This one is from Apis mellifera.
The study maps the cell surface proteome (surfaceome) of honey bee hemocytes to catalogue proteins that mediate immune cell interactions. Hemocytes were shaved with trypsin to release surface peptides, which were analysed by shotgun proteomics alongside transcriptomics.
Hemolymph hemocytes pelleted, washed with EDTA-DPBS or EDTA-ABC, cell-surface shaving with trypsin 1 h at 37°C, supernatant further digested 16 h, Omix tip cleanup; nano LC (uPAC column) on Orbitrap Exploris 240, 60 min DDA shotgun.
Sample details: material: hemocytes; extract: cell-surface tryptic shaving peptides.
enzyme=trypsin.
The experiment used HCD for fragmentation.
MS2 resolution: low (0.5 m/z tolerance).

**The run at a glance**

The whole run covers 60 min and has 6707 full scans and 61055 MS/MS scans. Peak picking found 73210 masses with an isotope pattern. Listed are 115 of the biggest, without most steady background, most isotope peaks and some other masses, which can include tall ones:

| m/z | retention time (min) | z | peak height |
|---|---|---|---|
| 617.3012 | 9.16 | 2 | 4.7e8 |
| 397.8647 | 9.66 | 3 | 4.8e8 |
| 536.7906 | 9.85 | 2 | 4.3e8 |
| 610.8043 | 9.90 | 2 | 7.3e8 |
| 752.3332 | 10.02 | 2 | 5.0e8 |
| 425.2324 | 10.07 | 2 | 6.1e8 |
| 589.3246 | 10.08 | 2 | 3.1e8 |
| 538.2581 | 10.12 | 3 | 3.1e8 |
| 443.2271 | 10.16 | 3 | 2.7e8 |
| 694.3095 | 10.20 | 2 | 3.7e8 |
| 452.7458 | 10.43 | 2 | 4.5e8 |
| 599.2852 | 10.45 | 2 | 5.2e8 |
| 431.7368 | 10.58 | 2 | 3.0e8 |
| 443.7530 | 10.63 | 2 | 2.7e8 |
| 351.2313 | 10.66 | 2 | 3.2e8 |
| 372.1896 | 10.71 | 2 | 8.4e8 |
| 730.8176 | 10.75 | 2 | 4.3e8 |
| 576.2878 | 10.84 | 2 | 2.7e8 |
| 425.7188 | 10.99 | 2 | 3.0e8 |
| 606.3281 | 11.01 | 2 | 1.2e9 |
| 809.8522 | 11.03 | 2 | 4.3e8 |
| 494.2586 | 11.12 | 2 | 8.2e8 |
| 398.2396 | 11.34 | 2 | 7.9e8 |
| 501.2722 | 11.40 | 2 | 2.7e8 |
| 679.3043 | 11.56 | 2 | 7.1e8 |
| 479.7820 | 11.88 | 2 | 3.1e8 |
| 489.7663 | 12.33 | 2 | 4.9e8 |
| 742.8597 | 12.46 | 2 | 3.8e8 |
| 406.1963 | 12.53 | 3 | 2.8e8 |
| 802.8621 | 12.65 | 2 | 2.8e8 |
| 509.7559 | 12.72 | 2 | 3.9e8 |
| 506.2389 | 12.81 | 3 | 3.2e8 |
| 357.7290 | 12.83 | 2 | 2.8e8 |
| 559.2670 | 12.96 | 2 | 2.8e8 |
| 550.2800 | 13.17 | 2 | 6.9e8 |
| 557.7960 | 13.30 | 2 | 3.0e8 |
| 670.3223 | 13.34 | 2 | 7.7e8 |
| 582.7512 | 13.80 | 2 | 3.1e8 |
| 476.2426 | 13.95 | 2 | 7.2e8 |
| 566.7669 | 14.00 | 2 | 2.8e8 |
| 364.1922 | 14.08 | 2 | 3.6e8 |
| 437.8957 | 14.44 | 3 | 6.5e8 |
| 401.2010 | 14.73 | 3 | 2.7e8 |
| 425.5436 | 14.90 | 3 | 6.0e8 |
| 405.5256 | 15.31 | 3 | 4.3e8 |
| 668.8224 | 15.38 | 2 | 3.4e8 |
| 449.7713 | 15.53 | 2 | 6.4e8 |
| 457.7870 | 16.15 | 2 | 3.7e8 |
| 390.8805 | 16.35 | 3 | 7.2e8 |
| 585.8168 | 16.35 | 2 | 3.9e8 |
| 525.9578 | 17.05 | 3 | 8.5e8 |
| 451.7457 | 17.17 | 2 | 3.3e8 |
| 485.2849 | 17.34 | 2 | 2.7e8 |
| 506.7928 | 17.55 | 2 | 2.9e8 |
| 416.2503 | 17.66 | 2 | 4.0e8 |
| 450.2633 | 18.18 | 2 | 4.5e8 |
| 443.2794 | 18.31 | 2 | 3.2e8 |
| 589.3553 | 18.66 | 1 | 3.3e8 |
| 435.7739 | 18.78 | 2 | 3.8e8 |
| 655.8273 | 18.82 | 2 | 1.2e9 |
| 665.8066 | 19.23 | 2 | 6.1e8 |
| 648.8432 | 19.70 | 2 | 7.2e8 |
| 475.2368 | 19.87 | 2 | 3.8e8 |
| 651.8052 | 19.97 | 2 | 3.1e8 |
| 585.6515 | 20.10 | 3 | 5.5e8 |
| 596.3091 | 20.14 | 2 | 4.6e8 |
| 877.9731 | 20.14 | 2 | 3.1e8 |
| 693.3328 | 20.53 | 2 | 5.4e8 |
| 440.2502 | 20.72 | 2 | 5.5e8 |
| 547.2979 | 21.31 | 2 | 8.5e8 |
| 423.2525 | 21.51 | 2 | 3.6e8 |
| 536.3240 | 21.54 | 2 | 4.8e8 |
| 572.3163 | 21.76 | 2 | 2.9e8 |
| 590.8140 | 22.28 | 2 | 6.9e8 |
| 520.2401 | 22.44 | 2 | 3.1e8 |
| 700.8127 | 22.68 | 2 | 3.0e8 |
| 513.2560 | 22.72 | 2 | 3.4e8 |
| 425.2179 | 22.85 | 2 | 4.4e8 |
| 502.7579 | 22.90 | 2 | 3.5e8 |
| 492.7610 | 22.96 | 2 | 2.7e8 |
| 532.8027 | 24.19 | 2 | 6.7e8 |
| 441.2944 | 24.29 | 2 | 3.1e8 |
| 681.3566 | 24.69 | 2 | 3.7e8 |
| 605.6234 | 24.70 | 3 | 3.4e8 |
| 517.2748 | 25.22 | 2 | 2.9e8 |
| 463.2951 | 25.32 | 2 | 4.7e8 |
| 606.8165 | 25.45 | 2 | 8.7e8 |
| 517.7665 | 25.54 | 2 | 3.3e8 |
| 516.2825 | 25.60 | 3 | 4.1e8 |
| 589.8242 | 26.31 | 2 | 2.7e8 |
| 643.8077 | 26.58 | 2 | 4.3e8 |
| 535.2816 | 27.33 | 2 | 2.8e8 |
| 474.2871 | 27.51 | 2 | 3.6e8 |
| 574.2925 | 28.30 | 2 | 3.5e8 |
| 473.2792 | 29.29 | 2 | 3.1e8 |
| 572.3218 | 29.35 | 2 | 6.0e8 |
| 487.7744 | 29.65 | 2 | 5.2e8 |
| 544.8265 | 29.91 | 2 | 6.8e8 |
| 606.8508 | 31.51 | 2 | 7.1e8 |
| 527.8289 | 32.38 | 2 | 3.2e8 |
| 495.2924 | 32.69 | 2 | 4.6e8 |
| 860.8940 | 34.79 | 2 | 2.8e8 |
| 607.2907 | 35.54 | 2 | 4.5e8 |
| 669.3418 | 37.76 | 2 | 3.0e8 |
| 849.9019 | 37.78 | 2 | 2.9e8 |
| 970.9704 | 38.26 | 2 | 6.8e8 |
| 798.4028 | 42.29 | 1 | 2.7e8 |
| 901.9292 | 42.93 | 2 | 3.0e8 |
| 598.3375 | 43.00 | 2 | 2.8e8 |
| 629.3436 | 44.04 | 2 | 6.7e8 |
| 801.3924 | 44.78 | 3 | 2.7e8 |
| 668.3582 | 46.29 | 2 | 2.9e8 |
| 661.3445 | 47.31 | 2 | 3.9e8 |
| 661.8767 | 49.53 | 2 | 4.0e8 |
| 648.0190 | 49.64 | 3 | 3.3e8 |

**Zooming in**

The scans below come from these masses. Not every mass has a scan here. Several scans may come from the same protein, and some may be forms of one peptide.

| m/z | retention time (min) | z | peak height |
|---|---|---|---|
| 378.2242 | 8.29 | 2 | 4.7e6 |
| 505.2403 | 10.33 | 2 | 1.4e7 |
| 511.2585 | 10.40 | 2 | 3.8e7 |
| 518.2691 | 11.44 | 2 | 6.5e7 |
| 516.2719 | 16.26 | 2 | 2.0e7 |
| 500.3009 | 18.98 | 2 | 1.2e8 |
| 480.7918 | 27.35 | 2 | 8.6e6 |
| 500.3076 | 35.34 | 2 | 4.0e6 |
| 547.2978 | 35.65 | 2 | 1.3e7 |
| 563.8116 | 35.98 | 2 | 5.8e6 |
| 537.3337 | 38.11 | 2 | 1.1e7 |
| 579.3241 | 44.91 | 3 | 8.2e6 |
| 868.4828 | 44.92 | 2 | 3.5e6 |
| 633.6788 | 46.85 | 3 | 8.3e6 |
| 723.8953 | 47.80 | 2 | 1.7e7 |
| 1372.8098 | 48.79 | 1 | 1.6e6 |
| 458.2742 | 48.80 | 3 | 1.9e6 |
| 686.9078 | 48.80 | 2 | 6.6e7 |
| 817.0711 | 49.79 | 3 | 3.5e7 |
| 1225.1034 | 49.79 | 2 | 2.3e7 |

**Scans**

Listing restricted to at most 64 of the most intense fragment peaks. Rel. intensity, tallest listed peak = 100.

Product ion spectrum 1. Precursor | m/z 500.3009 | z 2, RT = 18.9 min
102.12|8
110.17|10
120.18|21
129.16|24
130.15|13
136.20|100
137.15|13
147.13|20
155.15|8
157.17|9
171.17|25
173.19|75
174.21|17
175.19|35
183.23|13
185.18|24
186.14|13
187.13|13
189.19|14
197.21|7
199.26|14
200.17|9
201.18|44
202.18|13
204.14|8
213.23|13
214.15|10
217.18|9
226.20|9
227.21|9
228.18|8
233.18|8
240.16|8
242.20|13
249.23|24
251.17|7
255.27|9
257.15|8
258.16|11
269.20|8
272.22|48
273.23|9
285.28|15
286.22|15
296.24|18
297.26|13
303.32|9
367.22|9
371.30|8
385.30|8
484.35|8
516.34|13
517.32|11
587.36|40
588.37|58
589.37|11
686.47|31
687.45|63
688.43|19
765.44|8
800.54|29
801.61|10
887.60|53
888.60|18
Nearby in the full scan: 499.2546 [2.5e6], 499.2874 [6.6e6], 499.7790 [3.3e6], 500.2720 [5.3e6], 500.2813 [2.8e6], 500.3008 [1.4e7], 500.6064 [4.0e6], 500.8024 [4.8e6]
Annotated peaks: 175.19 [y1], 303.32 [y2], 516.34 [y4], 587.36 [y5], 686.47 [y6], 201.18 [b2], 484.35 [b5], 157.17 [y1-H2O], 285.28 [y2-H2O], 183.23 [b2-H2O], 296.24 [b3-H2O], 173.19 [a2], 286.22 [a3 or y2-NH3]
Proposed sequence: ISIVANVQR
How sure: confident

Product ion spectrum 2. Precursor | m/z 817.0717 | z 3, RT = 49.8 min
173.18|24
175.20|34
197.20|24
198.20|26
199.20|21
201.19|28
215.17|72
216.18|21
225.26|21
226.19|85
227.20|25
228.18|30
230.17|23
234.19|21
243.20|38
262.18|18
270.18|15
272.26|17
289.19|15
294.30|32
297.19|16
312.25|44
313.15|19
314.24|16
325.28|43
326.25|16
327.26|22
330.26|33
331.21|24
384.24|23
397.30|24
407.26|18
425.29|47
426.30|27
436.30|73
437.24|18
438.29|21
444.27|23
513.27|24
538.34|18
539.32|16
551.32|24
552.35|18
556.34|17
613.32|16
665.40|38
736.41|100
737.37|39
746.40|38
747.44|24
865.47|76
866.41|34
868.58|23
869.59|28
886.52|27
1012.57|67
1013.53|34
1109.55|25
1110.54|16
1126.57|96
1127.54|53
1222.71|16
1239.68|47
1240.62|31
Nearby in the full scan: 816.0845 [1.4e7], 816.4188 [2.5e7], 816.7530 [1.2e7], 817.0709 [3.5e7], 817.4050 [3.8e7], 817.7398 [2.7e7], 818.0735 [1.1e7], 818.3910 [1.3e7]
Annotated peaks: 175.20 [y1], 289.19 [y2], 436.30 [y3], 551.32 [y4], 665.40 [y5], 736.41 [y6], 865.47 [y7], 1012.57 [y8], 1126.57 [y9], 1239.68 [y10], 243.20 [b2], 330.26 [b3], 886.52 [b8], 272.26 [y2-NH3], 1109.55 [y9-NH3], 225.26 [b2-H2O], 312.25 [b3-H2O], 425.29 [b4-H2O], 538.34 [b5-H2O], 868.58 [b8-H2O], 869.59 [b8-NH3], 215.17 [a2], 556.34 [b5 or b10++], 437.24 [y3 iso1], 737.37 [y6 iso1], 866.41 [y7 iso1], 1013.53 [y8 iso1], 1110.54 [y9-NH3 iso1], 1127.54 [y9 iso1], 1240.62 [y10 iso1]
Proposed sequence: ELSLLDNTPQVLNFEANDFNR
How sure: confident

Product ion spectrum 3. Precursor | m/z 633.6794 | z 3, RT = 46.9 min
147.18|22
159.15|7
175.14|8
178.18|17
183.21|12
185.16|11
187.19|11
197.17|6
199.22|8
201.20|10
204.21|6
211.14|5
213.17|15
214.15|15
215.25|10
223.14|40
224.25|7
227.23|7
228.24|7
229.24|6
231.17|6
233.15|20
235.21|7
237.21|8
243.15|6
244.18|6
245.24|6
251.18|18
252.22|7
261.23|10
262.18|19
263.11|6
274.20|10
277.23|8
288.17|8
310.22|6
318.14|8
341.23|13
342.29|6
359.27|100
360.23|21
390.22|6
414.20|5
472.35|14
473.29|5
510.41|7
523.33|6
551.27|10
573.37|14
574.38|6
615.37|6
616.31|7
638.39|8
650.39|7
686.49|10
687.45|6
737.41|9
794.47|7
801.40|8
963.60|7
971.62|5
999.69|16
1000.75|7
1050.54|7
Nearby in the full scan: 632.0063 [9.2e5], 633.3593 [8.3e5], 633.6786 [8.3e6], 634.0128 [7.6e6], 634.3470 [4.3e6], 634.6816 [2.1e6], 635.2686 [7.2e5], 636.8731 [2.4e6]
Annotated peaks: 147.18 [y1], 262.18 [y2], 359.27 [y3], 472.35 [y4], 573.37 [y5], 686.49 [y6], 999.69 [y9], 251.18 [b2], 801.40 [b7], 244.18 [y2-H2O], 245.24 [y2-NH3], 341.23 [y3-H2O], 233.15 [b2-H2O], 223.14 [a2], 360.23 [y3 iso1], 473.29 [y4 iso1], 574.38 [y5 iso1], 1000.75 [y9 iso1]
Proposed sequence: YSADLNHVSLLITLPDK
How sure: confident

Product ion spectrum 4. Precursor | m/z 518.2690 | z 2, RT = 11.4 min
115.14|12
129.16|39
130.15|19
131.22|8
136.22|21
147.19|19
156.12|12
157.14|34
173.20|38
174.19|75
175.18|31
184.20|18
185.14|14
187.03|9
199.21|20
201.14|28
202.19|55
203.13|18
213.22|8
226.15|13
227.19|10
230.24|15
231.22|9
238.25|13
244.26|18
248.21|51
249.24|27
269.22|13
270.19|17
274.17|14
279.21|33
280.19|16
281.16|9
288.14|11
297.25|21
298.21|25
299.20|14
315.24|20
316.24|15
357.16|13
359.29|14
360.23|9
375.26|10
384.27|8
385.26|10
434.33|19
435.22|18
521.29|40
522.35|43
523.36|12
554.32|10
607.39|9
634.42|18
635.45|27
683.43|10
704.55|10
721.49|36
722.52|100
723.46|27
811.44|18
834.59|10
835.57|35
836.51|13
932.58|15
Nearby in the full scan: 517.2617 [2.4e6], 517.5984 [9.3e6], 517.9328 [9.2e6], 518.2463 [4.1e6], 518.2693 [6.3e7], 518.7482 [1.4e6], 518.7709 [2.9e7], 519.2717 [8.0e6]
Annotated peaks: 147.19 [y1], 248.21 [y2], 434.33 [y4], 521.29 [y5], 634.42 [y6], 721.49 [y7], 834.59 [y8], 202.19 [b2], 315.24 [b3], 129.16 [y1-H2O], 230.24 [y2-H2O], 359.29 [y3-H2O], 184.20 [b2-H2O], 297.25 [b3-H2O], 298.21 [b3-NH3], 384.27 [b4-H2O], 385.26 [b4-NH3], 174.19 [a2]
Proposed sequence: NSLSLSGETK
How sure: confident

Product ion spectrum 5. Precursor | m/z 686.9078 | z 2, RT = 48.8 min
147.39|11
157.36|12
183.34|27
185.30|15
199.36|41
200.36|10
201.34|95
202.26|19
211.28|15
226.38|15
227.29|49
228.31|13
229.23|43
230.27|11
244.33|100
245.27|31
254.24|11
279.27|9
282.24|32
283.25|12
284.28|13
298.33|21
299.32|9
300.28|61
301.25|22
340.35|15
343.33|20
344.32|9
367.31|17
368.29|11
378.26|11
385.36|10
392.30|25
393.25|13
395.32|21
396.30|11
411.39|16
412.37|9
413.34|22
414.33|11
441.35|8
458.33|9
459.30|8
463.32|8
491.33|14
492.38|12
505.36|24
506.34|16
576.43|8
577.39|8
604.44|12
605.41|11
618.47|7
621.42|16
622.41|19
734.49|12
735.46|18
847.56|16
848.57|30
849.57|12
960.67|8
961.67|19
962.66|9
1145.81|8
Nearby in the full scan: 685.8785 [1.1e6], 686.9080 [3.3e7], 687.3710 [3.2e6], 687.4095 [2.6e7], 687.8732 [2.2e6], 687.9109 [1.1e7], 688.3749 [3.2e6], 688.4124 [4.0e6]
Annotated peaks: 244.33 [y2], 343.33 [y3], 458.33 [y4], 621.42 [y5], 734.49 [y6], 847.56 [y7], 960.67 [y8], 229.23 [b2], 300.28 [b3], 413.34 [b4], 441.35 [y4-NH3], 211.28 [b2-H2O], 282.24 [b3-H2O], 395.32 [b4-H2O], 201.34 [a2], 385.36 [a4]
Proposed sequence: EVALILIYDVPK
How sure: confident

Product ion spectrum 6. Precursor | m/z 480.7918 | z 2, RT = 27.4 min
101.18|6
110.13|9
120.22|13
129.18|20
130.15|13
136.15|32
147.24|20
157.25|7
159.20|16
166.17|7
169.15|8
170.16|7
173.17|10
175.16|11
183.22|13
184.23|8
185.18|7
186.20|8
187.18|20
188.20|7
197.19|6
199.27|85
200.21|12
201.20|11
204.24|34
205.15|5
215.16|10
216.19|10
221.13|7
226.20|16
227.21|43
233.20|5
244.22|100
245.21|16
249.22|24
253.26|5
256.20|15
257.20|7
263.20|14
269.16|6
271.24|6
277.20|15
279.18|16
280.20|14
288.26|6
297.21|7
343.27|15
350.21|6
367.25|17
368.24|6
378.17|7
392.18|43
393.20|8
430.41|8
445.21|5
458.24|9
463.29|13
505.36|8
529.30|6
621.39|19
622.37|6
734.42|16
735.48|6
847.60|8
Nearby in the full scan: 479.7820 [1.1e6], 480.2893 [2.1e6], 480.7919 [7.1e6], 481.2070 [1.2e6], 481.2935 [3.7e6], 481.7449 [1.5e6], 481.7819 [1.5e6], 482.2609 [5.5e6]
Against scan 5, this peptide measures about 412.23 Da lighter. The peaks in common include scan 5's y2, y3, y4, y5, y6 and y7.
Annotated peaks: 147.24 [y1], 244.22 [y2], 343.27 [y3], 458.24 [y4], 621.39 [y5], 734.42 [y6], 847.60 [y7], 227.21 [b2], 129.18 [y1-H2O], 226.20 [y2-H2O], 199.27 [a2], 136.15 [imm(Y)], 622.37 [y5 iso1], 735.48 [y6 iso1]
Proposed sequence: ILIYDVPK
How sure: confident

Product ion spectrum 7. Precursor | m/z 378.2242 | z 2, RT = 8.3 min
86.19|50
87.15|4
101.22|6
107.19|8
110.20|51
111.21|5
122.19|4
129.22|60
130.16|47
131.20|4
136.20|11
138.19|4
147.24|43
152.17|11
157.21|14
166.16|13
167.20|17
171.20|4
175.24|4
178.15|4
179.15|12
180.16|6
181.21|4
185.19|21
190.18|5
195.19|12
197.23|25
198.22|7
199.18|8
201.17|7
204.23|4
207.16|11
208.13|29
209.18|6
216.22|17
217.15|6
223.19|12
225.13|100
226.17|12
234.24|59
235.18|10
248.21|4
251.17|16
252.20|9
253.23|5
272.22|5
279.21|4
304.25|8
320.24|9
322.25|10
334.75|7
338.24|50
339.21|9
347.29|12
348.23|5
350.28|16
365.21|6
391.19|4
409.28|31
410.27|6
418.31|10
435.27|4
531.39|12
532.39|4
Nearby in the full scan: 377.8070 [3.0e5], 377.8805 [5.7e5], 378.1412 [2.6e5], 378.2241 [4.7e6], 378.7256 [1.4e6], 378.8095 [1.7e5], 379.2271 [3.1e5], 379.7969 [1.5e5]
Annotated peaks: 147.24 [y1], 234.24 [y2], 347.29 [y3], 418.31 [y4], 531.39 [y5], 225.13 [b2], 338.24 [b3], 409.28 [b4], 129.22 [y1-H2O], 216.22 [y2-H2O], 207.16 [b2-H2O], 320.24 [b3-H2O], 391.19 [b4-H2O], 197.23 [a2], 86.19 [imm(L/I)], 110.20 [imm(H)], 410.27 [b4 iso1], 532.39 [y5 iso1]
Proposed sequence: SHLAISK
How sure: confident

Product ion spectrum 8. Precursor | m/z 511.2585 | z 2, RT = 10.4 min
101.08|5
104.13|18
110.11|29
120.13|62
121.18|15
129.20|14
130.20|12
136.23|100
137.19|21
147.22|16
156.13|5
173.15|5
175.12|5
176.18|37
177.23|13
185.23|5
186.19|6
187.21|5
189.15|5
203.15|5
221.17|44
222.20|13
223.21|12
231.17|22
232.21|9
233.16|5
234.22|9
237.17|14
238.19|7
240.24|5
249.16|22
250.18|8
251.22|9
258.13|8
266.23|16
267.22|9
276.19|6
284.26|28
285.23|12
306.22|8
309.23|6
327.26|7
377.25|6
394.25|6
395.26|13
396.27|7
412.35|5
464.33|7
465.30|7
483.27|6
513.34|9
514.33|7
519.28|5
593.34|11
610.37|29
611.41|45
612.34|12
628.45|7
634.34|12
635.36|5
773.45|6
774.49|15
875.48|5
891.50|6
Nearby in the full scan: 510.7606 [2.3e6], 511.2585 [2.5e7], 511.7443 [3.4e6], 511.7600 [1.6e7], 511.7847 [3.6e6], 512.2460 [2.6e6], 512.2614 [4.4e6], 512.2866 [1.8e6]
Annotated peaks: 147.22 [y1], 284.26 [y2], 513.34 [y4], 773.45 [y6], 249.16 [b2], 875.48 [b7], 129.20 [y1-H2O], 266.23 [y2-H2O], 231.17 [b2-H2O], 221.17 [a2], 395.26 [y3-NH3 or b3-NH3], 610.37 [y5 or b5], 110.11 [imm(H)], 136.23 [imm(Y)]
Proposed sequence: FTYPTQHK
How sure: confident

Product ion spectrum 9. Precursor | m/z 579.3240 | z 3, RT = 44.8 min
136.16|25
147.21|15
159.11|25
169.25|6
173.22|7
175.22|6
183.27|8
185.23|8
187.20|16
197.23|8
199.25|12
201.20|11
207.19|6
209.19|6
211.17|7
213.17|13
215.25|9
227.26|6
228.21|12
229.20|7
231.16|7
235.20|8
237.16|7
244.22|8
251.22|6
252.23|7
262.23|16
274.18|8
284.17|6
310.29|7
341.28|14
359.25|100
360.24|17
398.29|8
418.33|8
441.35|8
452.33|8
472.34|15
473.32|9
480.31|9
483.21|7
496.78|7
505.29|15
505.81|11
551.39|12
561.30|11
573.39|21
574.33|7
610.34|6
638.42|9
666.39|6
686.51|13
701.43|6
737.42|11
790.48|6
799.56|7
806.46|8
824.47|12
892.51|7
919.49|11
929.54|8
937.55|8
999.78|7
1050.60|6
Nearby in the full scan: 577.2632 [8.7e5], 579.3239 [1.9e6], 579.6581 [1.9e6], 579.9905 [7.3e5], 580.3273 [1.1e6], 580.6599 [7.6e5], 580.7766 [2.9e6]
Against scan 3, the neutral mass is about 163.07 Da lighter. Shared peaks include scan 3's y1, y2, y3, y4, y5, y6 and y9. Moved by the same mass: scan 3's b7 to 638.42 (b6 here).
Annotated peaks: 147.21 [y1], 262.23 [y2], 359.25 [y3], 472.34 [y4], 573.39 [y5], 686.51 [y6], 799.56 [y7], 999.78 [y9], 159.11 [b2], 274.18 [b3], 638.42 [b6], 737.42 [b7], 824.47 [b8], 937.55 [b9], 1050.60 [b10], 244.22 [y2-H2O], 341.28 [y3-H2O], 483.21 [b5-H2O], 806.46 [b8-H2O], 919.49 [b9-H2O], 360.24 [y3 iso1], 574.33 [y5 iso1]
Proposed sequence: SADLNHVSLLITLPDK
How sure: confident

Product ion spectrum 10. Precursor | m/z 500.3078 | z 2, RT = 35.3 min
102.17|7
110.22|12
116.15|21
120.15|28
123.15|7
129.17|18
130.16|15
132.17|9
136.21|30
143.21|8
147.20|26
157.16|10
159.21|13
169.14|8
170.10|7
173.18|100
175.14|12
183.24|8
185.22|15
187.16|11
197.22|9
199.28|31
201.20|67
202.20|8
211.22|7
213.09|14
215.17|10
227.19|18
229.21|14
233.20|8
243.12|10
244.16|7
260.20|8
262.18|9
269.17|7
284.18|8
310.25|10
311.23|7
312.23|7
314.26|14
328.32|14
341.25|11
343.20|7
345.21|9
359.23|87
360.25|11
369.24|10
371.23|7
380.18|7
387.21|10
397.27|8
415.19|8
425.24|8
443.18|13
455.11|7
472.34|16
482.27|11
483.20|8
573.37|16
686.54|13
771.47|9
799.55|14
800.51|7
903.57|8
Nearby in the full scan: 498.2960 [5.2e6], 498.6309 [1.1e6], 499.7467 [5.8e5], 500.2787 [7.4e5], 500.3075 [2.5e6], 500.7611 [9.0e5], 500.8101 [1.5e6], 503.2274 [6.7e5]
Against scan 9, this peptide measures about 736.35 Da lighter. Shared peaks include scan 9's y1, y2, y3, y4, y5, y6 and y7. Moved by the same mass: that scan's b9 to 201.20 (b2 here), b10 to 314.26 (b3 here).
Annotated peaks: 147.20 [y1], 262.18 [y2], 359.23 [y3], 472.34 [y4], 573.37 [y5], 686.54 [y6], 799.55 [y7], 201.20 [b2], 314.26 [b3], 129.17 [y1-H2O], 341.25 [y3-H2O], 183.24 [b2-H2O], 173.18 [a2], 360.25 [y3 iso1], 800.51 [y7 iso1]
Proposed sequence: SLLITLPDK
How sure: confident

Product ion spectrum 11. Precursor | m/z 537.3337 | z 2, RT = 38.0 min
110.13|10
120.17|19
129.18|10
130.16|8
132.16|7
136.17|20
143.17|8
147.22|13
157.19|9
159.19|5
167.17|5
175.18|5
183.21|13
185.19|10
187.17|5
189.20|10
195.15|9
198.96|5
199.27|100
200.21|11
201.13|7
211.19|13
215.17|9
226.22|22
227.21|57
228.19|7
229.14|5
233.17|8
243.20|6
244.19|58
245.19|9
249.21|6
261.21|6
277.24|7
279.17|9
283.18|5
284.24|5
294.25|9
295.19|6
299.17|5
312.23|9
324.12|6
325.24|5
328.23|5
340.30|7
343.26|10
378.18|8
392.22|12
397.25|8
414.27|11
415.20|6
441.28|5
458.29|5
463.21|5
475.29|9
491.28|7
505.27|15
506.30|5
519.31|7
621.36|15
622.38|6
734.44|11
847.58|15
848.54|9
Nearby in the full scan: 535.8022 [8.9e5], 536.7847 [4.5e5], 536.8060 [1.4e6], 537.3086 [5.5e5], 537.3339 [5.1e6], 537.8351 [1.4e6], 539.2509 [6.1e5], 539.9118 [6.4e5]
Relative to scan 6, this peptide measures about 113.08 Da heavier. Recurring here: that scan's b2, y1, y2, y3, y4, y5, y6 and y7.
Annotated peaks: 147.22 [y1], 244.19 [y2], 343.26 [y3], 458.29 [y4], 621.36 [y5], 734.44 [y6], 847.58 [y7], 227.21 [b2], 340.30 [b3], 129.18 [y1-H2O], 226.22 [y2-H2O], 441.28 [y4-NH3], 199.27 [a2], 312.23 [a3], 136.17 [imm(Y)], 622.38 [y5 iso1], 848.54 [y7 iso1]
Proposed sequence: LILIYDVPK
How sure: confident

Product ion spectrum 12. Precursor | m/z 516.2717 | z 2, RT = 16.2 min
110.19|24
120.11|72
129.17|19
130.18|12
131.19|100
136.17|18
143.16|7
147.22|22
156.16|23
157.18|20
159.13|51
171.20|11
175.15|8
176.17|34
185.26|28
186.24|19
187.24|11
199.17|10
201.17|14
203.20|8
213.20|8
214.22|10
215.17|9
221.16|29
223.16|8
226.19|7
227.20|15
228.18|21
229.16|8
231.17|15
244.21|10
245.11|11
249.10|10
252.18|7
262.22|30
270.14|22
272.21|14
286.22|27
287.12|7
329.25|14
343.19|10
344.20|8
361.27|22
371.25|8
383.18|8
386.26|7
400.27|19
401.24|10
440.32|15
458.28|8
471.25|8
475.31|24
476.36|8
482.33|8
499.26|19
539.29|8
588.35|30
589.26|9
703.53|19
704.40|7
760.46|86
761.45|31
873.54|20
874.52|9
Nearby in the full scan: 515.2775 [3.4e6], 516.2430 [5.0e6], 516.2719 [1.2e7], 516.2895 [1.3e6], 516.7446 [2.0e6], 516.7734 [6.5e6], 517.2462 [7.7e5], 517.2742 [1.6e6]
Annotated peaks: 147.22 [y1], 262.22 [y2], 361.27 [y3], 475.31 [y4], 588.35 [y5], 703.53 [y6], 760.46 [y7], 873.54 [y8], 159.13 [b2], 272.21 [b3], 329.25 [b4], 129.17 [y1-H2O], 458.28 [y4-NH3], 539.29 [b6-H2O], 131.19 [a2], 244.21 [a3 or y2-H2O], 476.36 [y4 iso1], 589.26 [y5 iso1], 704.40 [y6 iso1], 761.45 [y7 iso1], 874.52 [y8 iso1]
Proposed sequence: SAIGDINVDK
How sure: confident

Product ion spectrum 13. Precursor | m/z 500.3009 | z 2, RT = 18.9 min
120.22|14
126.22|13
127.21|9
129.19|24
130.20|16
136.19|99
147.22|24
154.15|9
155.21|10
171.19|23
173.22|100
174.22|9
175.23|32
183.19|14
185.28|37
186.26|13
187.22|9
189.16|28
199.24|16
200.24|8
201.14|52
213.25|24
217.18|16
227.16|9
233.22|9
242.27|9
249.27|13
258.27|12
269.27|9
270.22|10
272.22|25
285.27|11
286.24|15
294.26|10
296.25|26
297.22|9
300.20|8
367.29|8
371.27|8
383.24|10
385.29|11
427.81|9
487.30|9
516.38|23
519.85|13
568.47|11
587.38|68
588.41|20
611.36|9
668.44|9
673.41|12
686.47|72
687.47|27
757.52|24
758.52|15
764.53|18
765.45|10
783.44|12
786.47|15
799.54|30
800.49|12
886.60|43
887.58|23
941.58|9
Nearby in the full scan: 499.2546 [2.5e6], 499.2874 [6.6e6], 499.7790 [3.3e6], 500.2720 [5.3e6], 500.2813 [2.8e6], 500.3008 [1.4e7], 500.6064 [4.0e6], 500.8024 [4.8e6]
Same precursor as scan 1 and at about the same time. The peaks in common include scan 1's b2, y1, y4, y5 and y6.
Annotated peaks: 175.23 [y1], 516.38 [y4], 587.38 [y5], 294.26 [y5++], 686.47 [y6], 799.54 [y7], 886.60 [y8], 201.14 [b2], 285.27 [y2-H2O], 385.29 [y3-NH3], 183.19 [b2-H2O], 296.25 [b3-H2O], 173.22 [a2], 286.24 [a3 or y2-NH3], 588.41 [y5 iso1], 687.47 [y6 iso1], 800.49 [y7 iso1], 887.58 [y8 iso1]
Proposed sequence: ISIVANVQR
How sure: confident

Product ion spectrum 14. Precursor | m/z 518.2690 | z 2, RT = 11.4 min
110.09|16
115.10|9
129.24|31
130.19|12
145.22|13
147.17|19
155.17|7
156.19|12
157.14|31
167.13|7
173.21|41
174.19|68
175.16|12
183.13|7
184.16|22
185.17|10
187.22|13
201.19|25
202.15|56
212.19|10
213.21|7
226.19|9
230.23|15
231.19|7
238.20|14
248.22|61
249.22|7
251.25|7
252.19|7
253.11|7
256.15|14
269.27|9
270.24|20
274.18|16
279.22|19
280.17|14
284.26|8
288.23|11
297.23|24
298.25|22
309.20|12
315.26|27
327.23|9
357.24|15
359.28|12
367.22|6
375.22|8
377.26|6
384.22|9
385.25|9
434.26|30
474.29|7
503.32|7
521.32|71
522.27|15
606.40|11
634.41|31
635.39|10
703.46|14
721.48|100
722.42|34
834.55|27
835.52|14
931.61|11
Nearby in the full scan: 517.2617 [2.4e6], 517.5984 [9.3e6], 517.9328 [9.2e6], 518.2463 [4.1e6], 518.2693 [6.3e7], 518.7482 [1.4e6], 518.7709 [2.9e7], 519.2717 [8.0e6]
The same precursor as scan 4 and at about the same time. Recurring here: that scan's b3, y1, y2, y4, y5, y6, y7 and y8.
Annotated peaks: 147.17 [y1], 248.22 [y2], 377.26 [y3], 434.26 [y4], 521.32 [y5], 634.41 [y6], 721.48 [y7], 834.55 [y8], 202.15 [b2], 315.26 [b3], 129.24 [y1-H2O], 230.23 [y2-H2O], 359.28 [y3-H2O], 503.32 [y5-H2O], 252.19 [y5-H2O++], 703.46 [y7-H2O], 184.16 [b2-H2O], 297.23 [b3-H2O], 384.22 [b4-H2O], 385.25 [b4-NH3], 174.19 [a2], 522.27 [y5 iso1], 635.39 [y6 iso1], 722.42 [y7 iso1], 835.52 [y8 iso1]
Proposed sequence: NSLSLSGETK
How sure: confident

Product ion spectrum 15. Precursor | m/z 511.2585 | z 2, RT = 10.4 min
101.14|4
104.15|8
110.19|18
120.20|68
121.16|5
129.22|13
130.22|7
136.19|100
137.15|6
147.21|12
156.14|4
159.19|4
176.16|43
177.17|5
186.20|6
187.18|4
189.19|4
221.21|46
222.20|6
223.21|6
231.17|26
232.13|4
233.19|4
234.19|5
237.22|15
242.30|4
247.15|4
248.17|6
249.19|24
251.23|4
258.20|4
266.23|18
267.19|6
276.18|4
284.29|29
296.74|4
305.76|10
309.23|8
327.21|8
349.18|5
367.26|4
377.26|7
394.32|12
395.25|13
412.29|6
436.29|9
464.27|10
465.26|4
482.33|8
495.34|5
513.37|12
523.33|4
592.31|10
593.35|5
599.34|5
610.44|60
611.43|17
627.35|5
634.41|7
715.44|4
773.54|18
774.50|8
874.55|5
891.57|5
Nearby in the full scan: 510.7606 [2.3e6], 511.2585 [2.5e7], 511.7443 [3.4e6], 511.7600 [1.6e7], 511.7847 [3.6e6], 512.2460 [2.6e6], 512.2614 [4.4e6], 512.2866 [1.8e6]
Same precursor as scan 8 and at about the same time. Recurring here: scan 8's b2, y1, y2, y4 and y6.
Annotated peaks: 147.21 [y1], 284.29 [y2], 513.37 [y4], 610.44 [y5], 305.76 [y5++], 773.54 [y6], 874.55 [y7], 249.19 [b2], 129.22 [y1-H2O], 266.23 [y2-H2O], 495.34 [y4-H2O], 231.17 [b2-H2O], 592.31 [b5-H2O], 221.21 [a2], 394.32 [y3-H2O or b3-H2O], 395.25 [y3-NH3 or b3-NH3], 110.19 [imm(H)], 136.19 [imm(Y)], 611.43 [y5 iso1], 774.50 [y6 iso1]
Proposed sequence: FTYPTQHK
How sure: confident

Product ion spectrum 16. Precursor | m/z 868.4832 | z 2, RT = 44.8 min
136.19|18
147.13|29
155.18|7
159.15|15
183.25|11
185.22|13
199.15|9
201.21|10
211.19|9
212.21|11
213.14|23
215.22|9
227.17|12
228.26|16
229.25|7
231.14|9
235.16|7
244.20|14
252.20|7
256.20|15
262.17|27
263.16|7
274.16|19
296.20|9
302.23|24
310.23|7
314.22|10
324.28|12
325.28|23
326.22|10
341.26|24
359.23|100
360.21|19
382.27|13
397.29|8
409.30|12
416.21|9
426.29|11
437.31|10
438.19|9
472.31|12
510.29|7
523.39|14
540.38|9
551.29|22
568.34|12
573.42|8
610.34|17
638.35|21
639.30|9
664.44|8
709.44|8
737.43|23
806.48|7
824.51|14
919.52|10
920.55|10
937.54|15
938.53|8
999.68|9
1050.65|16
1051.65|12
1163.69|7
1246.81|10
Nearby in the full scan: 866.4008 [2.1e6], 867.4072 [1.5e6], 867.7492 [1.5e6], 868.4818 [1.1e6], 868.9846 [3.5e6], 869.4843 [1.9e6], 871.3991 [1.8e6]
The same neutral mass as scan 9, at another charge and at about the same time. The peaks in common include that scan's b9, b10, y1, y2, y3, y4, y5 and y9.
Annotated peaks: 147.13 [y1], 262.17 [y2], 359.23 [y3], 472.31 [y4], 573.42 [y5], 999.68 [y9], 159.15 [b2], 274.16 [b3], 638.35 [b6], 737.43 [b7], 824.51 [b8], 937.54 [b9], 1050.65 [b10], 1163.69 [b11], 244.20 [y2-H2O], 341.26 [y3-H2O], 256.20 [b3-H2O], 806.48 [b8-H2O], 919.52 [b9-H2O], 1246.81 [b12-H2O], 610.34 [a6], 709.44 [a7], 360.21 [y3 iso1], 639.30 [b6 iso1], 938.53 [b9 iso1], 1051.65 [b10 iso1]
Proposed sequence: SADLNHVSLLITLPDK
How sure: confident

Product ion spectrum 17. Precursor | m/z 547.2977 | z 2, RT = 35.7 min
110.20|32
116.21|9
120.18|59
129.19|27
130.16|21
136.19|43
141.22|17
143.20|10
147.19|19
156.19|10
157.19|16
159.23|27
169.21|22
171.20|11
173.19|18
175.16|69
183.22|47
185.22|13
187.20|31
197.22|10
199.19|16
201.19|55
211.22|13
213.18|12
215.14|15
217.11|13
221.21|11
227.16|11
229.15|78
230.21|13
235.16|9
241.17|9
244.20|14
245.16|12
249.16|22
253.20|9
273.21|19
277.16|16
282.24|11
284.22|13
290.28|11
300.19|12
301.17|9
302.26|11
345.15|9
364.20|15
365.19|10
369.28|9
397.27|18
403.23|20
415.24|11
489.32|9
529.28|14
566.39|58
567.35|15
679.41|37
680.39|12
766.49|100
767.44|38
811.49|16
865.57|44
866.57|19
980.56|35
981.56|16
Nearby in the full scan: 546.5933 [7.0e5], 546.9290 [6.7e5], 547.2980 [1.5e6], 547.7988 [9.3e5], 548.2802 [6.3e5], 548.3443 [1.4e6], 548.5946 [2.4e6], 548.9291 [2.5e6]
Annotated peaks: 175.16 [y1], 290.28 [y2], 403.23 [y3], 566.39 [y4], 679.41 [y5], 766.49 [y6], 865.57 [y7], 980.56 [y8], 229.15 [b2], 415.24 [b4], 157.19 [y1-H2O], 273.21 [y2-NH3], 211.22 [b2-H2O], 397.27 [b4-H2O], 201.19 [a2], 300.19 [a3], 136.19 [imm(Y)], 567.35 [y4 iso1], 680.39 [y5 iso1], 767.44 [y6 iso1], 866.57 [y7 iso1], 981.56 [y8 iso1]
Proposed sequence: LDVSLYLDR
How sure: confident

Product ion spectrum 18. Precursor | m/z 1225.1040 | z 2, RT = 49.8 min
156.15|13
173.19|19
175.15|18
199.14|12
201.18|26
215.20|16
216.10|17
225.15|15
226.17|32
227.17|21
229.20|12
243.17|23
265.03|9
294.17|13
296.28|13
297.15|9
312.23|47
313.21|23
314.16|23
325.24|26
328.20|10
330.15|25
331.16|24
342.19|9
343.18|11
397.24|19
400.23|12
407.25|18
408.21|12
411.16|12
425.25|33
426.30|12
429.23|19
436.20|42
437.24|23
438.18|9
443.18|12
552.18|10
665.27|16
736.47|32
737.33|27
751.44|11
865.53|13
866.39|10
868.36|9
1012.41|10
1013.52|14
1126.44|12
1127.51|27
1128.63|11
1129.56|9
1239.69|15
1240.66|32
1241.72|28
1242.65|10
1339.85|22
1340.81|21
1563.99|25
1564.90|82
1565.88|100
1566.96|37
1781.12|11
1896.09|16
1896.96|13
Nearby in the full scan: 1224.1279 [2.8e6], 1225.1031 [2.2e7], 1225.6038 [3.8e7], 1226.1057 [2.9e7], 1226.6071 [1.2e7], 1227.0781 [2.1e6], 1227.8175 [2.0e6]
Same neutral mass as scan 2, at another charge and at about the same time. The peaks in common include scan 2's y1, y3, y5, y6, y7, y8, y9 and y10.
Annotated peaks: 175.15 [y1], 436.20 [y3], 665.27 [y5], 736.47 [y6], 865.53 [y7], 1012.41 [y8], 1126.44 [y9], 1239.69 [y10], 1563.99 [y13], 243.17 [b2], 330.15 [b3], 443.18 [b4], 225.15 [b2-H2O], 312.23 [b3-H2O], 425.25 [b4-H2O], 868.36 [b8-H2O], 215.20 [a2], 426.30 [b4-H2O iso1]
Proposed sequence: ELSLLDNTPQVLNFEANDFNR
How sure: confident

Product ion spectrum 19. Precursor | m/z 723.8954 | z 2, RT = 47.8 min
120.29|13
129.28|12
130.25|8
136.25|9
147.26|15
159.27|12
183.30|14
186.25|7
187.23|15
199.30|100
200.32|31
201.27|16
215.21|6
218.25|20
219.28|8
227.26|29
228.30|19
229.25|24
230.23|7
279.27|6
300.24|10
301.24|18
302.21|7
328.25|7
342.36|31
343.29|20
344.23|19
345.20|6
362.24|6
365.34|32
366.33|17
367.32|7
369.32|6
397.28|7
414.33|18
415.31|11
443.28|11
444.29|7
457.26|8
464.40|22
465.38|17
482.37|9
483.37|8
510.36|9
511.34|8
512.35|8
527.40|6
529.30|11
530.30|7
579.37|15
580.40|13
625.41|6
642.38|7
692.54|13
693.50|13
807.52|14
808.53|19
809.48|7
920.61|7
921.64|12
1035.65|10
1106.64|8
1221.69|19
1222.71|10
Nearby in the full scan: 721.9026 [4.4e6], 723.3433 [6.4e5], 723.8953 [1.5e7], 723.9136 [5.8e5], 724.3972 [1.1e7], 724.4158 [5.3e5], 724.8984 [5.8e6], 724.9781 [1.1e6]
Annotated peaks: 147.26 [y1], 218.25 [y2], 365.34 [y3], 464.40 [y4], 579.37 [y5], 692.54 [y6], 807.52 [y7], 920.61 [y8], 227.26 [b2], 342.36 [b3], 527.40 [b5], 129.28 [y1-H2O], 510.36 [b5-NH3], 199.30 [a2], 120.29 [imm(F)]
Proposed sequence: LLDANLDIDVFAK
How sure: confident

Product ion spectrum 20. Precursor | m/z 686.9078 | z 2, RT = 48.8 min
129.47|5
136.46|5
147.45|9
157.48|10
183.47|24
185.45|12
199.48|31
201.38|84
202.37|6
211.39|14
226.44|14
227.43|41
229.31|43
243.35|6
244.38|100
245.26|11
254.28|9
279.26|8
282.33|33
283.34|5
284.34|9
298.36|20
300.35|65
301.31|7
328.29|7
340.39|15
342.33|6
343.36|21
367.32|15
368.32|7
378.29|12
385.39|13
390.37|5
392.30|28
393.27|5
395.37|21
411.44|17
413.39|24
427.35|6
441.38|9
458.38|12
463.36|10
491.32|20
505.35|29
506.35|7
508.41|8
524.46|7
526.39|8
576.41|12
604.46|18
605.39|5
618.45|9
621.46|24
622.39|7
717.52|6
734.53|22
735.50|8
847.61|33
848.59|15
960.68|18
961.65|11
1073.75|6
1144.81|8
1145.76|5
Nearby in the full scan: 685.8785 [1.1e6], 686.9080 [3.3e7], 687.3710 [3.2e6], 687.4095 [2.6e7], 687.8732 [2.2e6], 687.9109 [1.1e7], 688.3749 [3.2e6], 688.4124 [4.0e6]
The same precursor as scan 5 and at about the same time. The peaks in common include scan 5's b4, y2, y3, y4, y5, y6, y7 and y8.
Annotated peaks: 244.38 [y2], 343.36 [y3], 458.38 [y4], 621.46 [y5], 734.53 [y6], 847.61 [y7], 960.68 [y8], 1073.75 [y9], 1144.81 [y10], 229.31 [b2], 300.35 [b3], 413.39 [b4], 526.39 [b5], 441.38 [y4-NH3], 604.46 [y5-NH3], 717.52 [y6-NH3], 282.33 [b3-H2O], 395.37 [b4-H2O], 508.41 [b5-H2O], 201.38 [a2], 385.39 [a4], 605.39 [y5-NH3 iso1], 622.39 [y5 iso1], 735.50 [y6 iso1], 848.59 [y7 iso1], 961.65 [y8 iso1], 1145.76 [y10 iso1]
Proposed sequence: EVALILIYDVPK
How sure: confident

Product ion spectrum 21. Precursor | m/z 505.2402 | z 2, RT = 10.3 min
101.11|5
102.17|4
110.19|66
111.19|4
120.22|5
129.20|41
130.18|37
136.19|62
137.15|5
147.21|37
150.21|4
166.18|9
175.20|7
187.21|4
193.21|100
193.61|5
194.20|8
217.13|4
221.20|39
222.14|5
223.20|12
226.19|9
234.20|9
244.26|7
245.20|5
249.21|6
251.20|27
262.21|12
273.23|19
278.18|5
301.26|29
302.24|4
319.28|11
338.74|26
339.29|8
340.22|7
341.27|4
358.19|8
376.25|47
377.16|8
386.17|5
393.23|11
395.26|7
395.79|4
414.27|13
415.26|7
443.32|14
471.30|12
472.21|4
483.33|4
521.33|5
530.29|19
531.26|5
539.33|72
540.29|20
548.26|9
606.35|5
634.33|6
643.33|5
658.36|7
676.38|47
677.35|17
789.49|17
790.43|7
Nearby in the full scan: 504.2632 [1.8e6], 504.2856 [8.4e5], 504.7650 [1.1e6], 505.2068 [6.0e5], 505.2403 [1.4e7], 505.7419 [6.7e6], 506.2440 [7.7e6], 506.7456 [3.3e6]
Annotated peaks: 147.21 [y1], 262.21 [y2], 319.28 [y3], 376.25 [y4], 539.33 [y5], 676.38 [y6], 338.74 [y6++], 789.49 [y7], 395.26 [y7++], 221.20 [b2], 471.30 [b4], 634.33 [b5], 129.20 [y1-H2O], 244.26 [y2-H2O], 301.26 [y3-H2O], 358.19 [y4-H2O], 521.33 [y5-H2O], 658.36 [y6-H2O], 193.21 [a2], 443.32 [a4], 606.35 [a5], 110.19 [imm(H)], 136.19 [imm(Y)], 377.16 [y4 iso1], 472.21 [b4 iso1], 540.29 [y5 iso1], 677.35 [y6 iso1], 790.43 [y7 iso1]
Proposed sequence: GYLHYGGDK
How sure: confident

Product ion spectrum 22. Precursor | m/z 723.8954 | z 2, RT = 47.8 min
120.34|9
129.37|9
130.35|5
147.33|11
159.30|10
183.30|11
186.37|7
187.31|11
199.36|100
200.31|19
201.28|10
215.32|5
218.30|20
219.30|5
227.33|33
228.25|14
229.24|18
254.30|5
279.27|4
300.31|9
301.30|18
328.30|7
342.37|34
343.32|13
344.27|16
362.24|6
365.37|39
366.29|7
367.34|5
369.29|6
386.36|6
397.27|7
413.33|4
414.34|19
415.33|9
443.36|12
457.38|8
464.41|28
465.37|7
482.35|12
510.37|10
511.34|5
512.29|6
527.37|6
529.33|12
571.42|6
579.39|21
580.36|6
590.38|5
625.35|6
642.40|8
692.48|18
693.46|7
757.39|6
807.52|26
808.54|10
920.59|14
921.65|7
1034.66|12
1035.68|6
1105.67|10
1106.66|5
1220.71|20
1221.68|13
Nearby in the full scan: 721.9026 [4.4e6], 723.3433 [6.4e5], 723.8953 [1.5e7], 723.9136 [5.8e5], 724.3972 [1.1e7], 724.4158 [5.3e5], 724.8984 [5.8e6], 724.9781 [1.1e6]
The same precursor as scan 19 and at about the same time. The peaks in common include that scan's y1, y2, y3, y4, y5, y6, y7 and y8.
Annotated peaks: 147.33 [y1], 218.30 [y2], 365.37 [y3], 464.41 [y4], 579.39 [y5], 692.48 [y6], 807.52 [y7], 920.59 [y8], 1034.66 [y9], 1105.67 [y10], 1220.71 [y11], 227.33 [b2], 342.37 [b3], 413.33 [b4], 527.37 [b5], 510.37 [b5-NH3], 199.36 [a2], 120.34 [imm(F)], 366.29 [y3 iso1], 465.37 [y4 iso1], 580.36 [y5 iso1], 693.46 [y6 iso1], 808.54 [y7 iso1], 921.65 [y8 iso1], 1035.68 [y9 iso1], 1106.66 [y10 iso1], 1221.68 [y11 iso1]
Proposed sequence: LLDANLDIDVFAK
How sure: confident

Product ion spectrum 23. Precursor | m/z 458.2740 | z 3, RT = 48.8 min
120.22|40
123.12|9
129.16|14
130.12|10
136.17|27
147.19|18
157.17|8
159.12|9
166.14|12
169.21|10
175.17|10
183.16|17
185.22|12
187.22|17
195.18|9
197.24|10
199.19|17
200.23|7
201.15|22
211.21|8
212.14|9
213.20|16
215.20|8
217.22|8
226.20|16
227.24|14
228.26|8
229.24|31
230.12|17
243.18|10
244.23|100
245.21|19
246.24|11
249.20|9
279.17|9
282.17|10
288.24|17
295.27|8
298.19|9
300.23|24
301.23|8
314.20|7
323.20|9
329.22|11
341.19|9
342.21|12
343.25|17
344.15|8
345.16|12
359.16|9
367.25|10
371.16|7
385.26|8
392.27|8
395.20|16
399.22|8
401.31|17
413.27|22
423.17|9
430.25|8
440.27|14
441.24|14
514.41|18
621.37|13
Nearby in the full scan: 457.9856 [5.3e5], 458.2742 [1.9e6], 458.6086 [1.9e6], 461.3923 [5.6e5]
The same neutral mass as scan 5, in a different charge state and at about the same time. Shared peaks include that scan's b2, b3, b4, y2, y3 and y5.
Annotated peaks: 147.19 [y1], 244.23 [y2], 343.25 [y3], 621.37 [y5], 229.24 [b2], 300.23 [b3], 413.27 [b4], 129.16 [y1-H2O], 226.20 [y2-H2O], 440.27 [y4-H2O], 211.21 [b2-H2O], 282.17 [b3-H2O], 201.15 [a2], 136.17 [imm(Y)]
Proposed sequence: EVALILIYDVPK
How sure: confident

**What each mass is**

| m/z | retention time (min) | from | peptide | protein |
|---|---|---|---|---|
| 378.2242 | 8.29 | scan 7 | SHLAISK | Apolipophorins (A0A7M7SQ18) |
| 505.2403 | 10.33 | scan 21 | GYLHYGGDK | Apolipophorins (A0A7M7SQ18) |
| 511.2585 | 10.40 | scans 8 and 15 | FTYPTQHK | Apolipophorins (A0A7M7SQ18) |
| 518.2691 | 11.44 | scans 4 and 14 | NSLSLSGETK | Apolipophorins (A0A7M7SQ18) |
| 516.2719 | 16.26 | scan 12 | SAIGDINVDK | Apolipophorins (A0A7M7SQ18) |
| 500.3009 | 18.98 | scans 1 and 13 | ISIVANVQR | Apolipophorins (A0A7M7SQ18) |
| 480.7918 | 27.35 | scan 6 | ILIYDVPK | Apolipophorins (A0A7M7SQ18) |
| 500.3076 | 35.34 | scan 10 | SLLITLPDK | Apolipophorins (A0A7M7SQ18) |
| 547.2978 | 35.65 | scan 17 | LDVSLYLDR | Apolipophorins (A0A7M7SQ18) |
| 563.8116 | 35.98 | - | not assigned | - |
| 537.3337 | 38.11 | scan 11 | LILIYDVPK | Apolipophorins (A0A7M7SQ18) |
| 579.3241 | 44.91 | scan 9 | SADLNHVSLLITLPDK | Apolipophorins (A0A7M7SQ18) |
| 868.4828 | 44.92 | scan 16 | SADLNHVSLLITLPDK | Apolipophorins (A0A7M7SQ18) |
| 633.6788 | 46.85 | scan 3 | YSADLNHVSLLITLPDK | Apolipophorins (A0A7M7SQ18) |
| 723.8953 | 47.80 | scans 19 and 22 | LLDANLDIDVFAK | Apolipophorins (A0A7M7SQ18) |
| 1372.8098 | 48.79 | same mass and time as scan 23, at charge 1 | EVALILIYDVPK | Apolipophorins (A0A7M7SQ18) |
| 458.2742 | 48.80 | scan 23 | EVALILIYDVPK | Apolipophorins (A0A7M7SQ18) |
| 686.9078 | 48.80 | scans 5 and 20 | EVALILIYDVPK | Apolipophorins (A0A7M7SQ18) |
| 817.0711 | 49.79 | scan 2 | ELSLLDNTPQVLNFEANDFNR | Apolipophorins (A0A7M7SQ18) |
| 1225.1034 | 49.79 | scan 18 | ELSLLDNTPQVLNFEANDFNR | Apolipophorins (A0A7M7SQ18) |

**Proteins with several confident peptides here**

- Scans 1, 2, 3, 4, 5, 6, 7, 8, 9, 10, 11, 12, 13, 14, 15, 16, 17, 18, 19, 20, 21, 22 and 23: 15 peptides of Apolipophorins (LOC408961, A0A7M7SQ18). These scans cover residues 2151-2162, 2171-2179, 2190-2217, 2223-2244, 2249-2257, 2285-2291, 2316-2332 and 2353-2373 of its 3382 residues.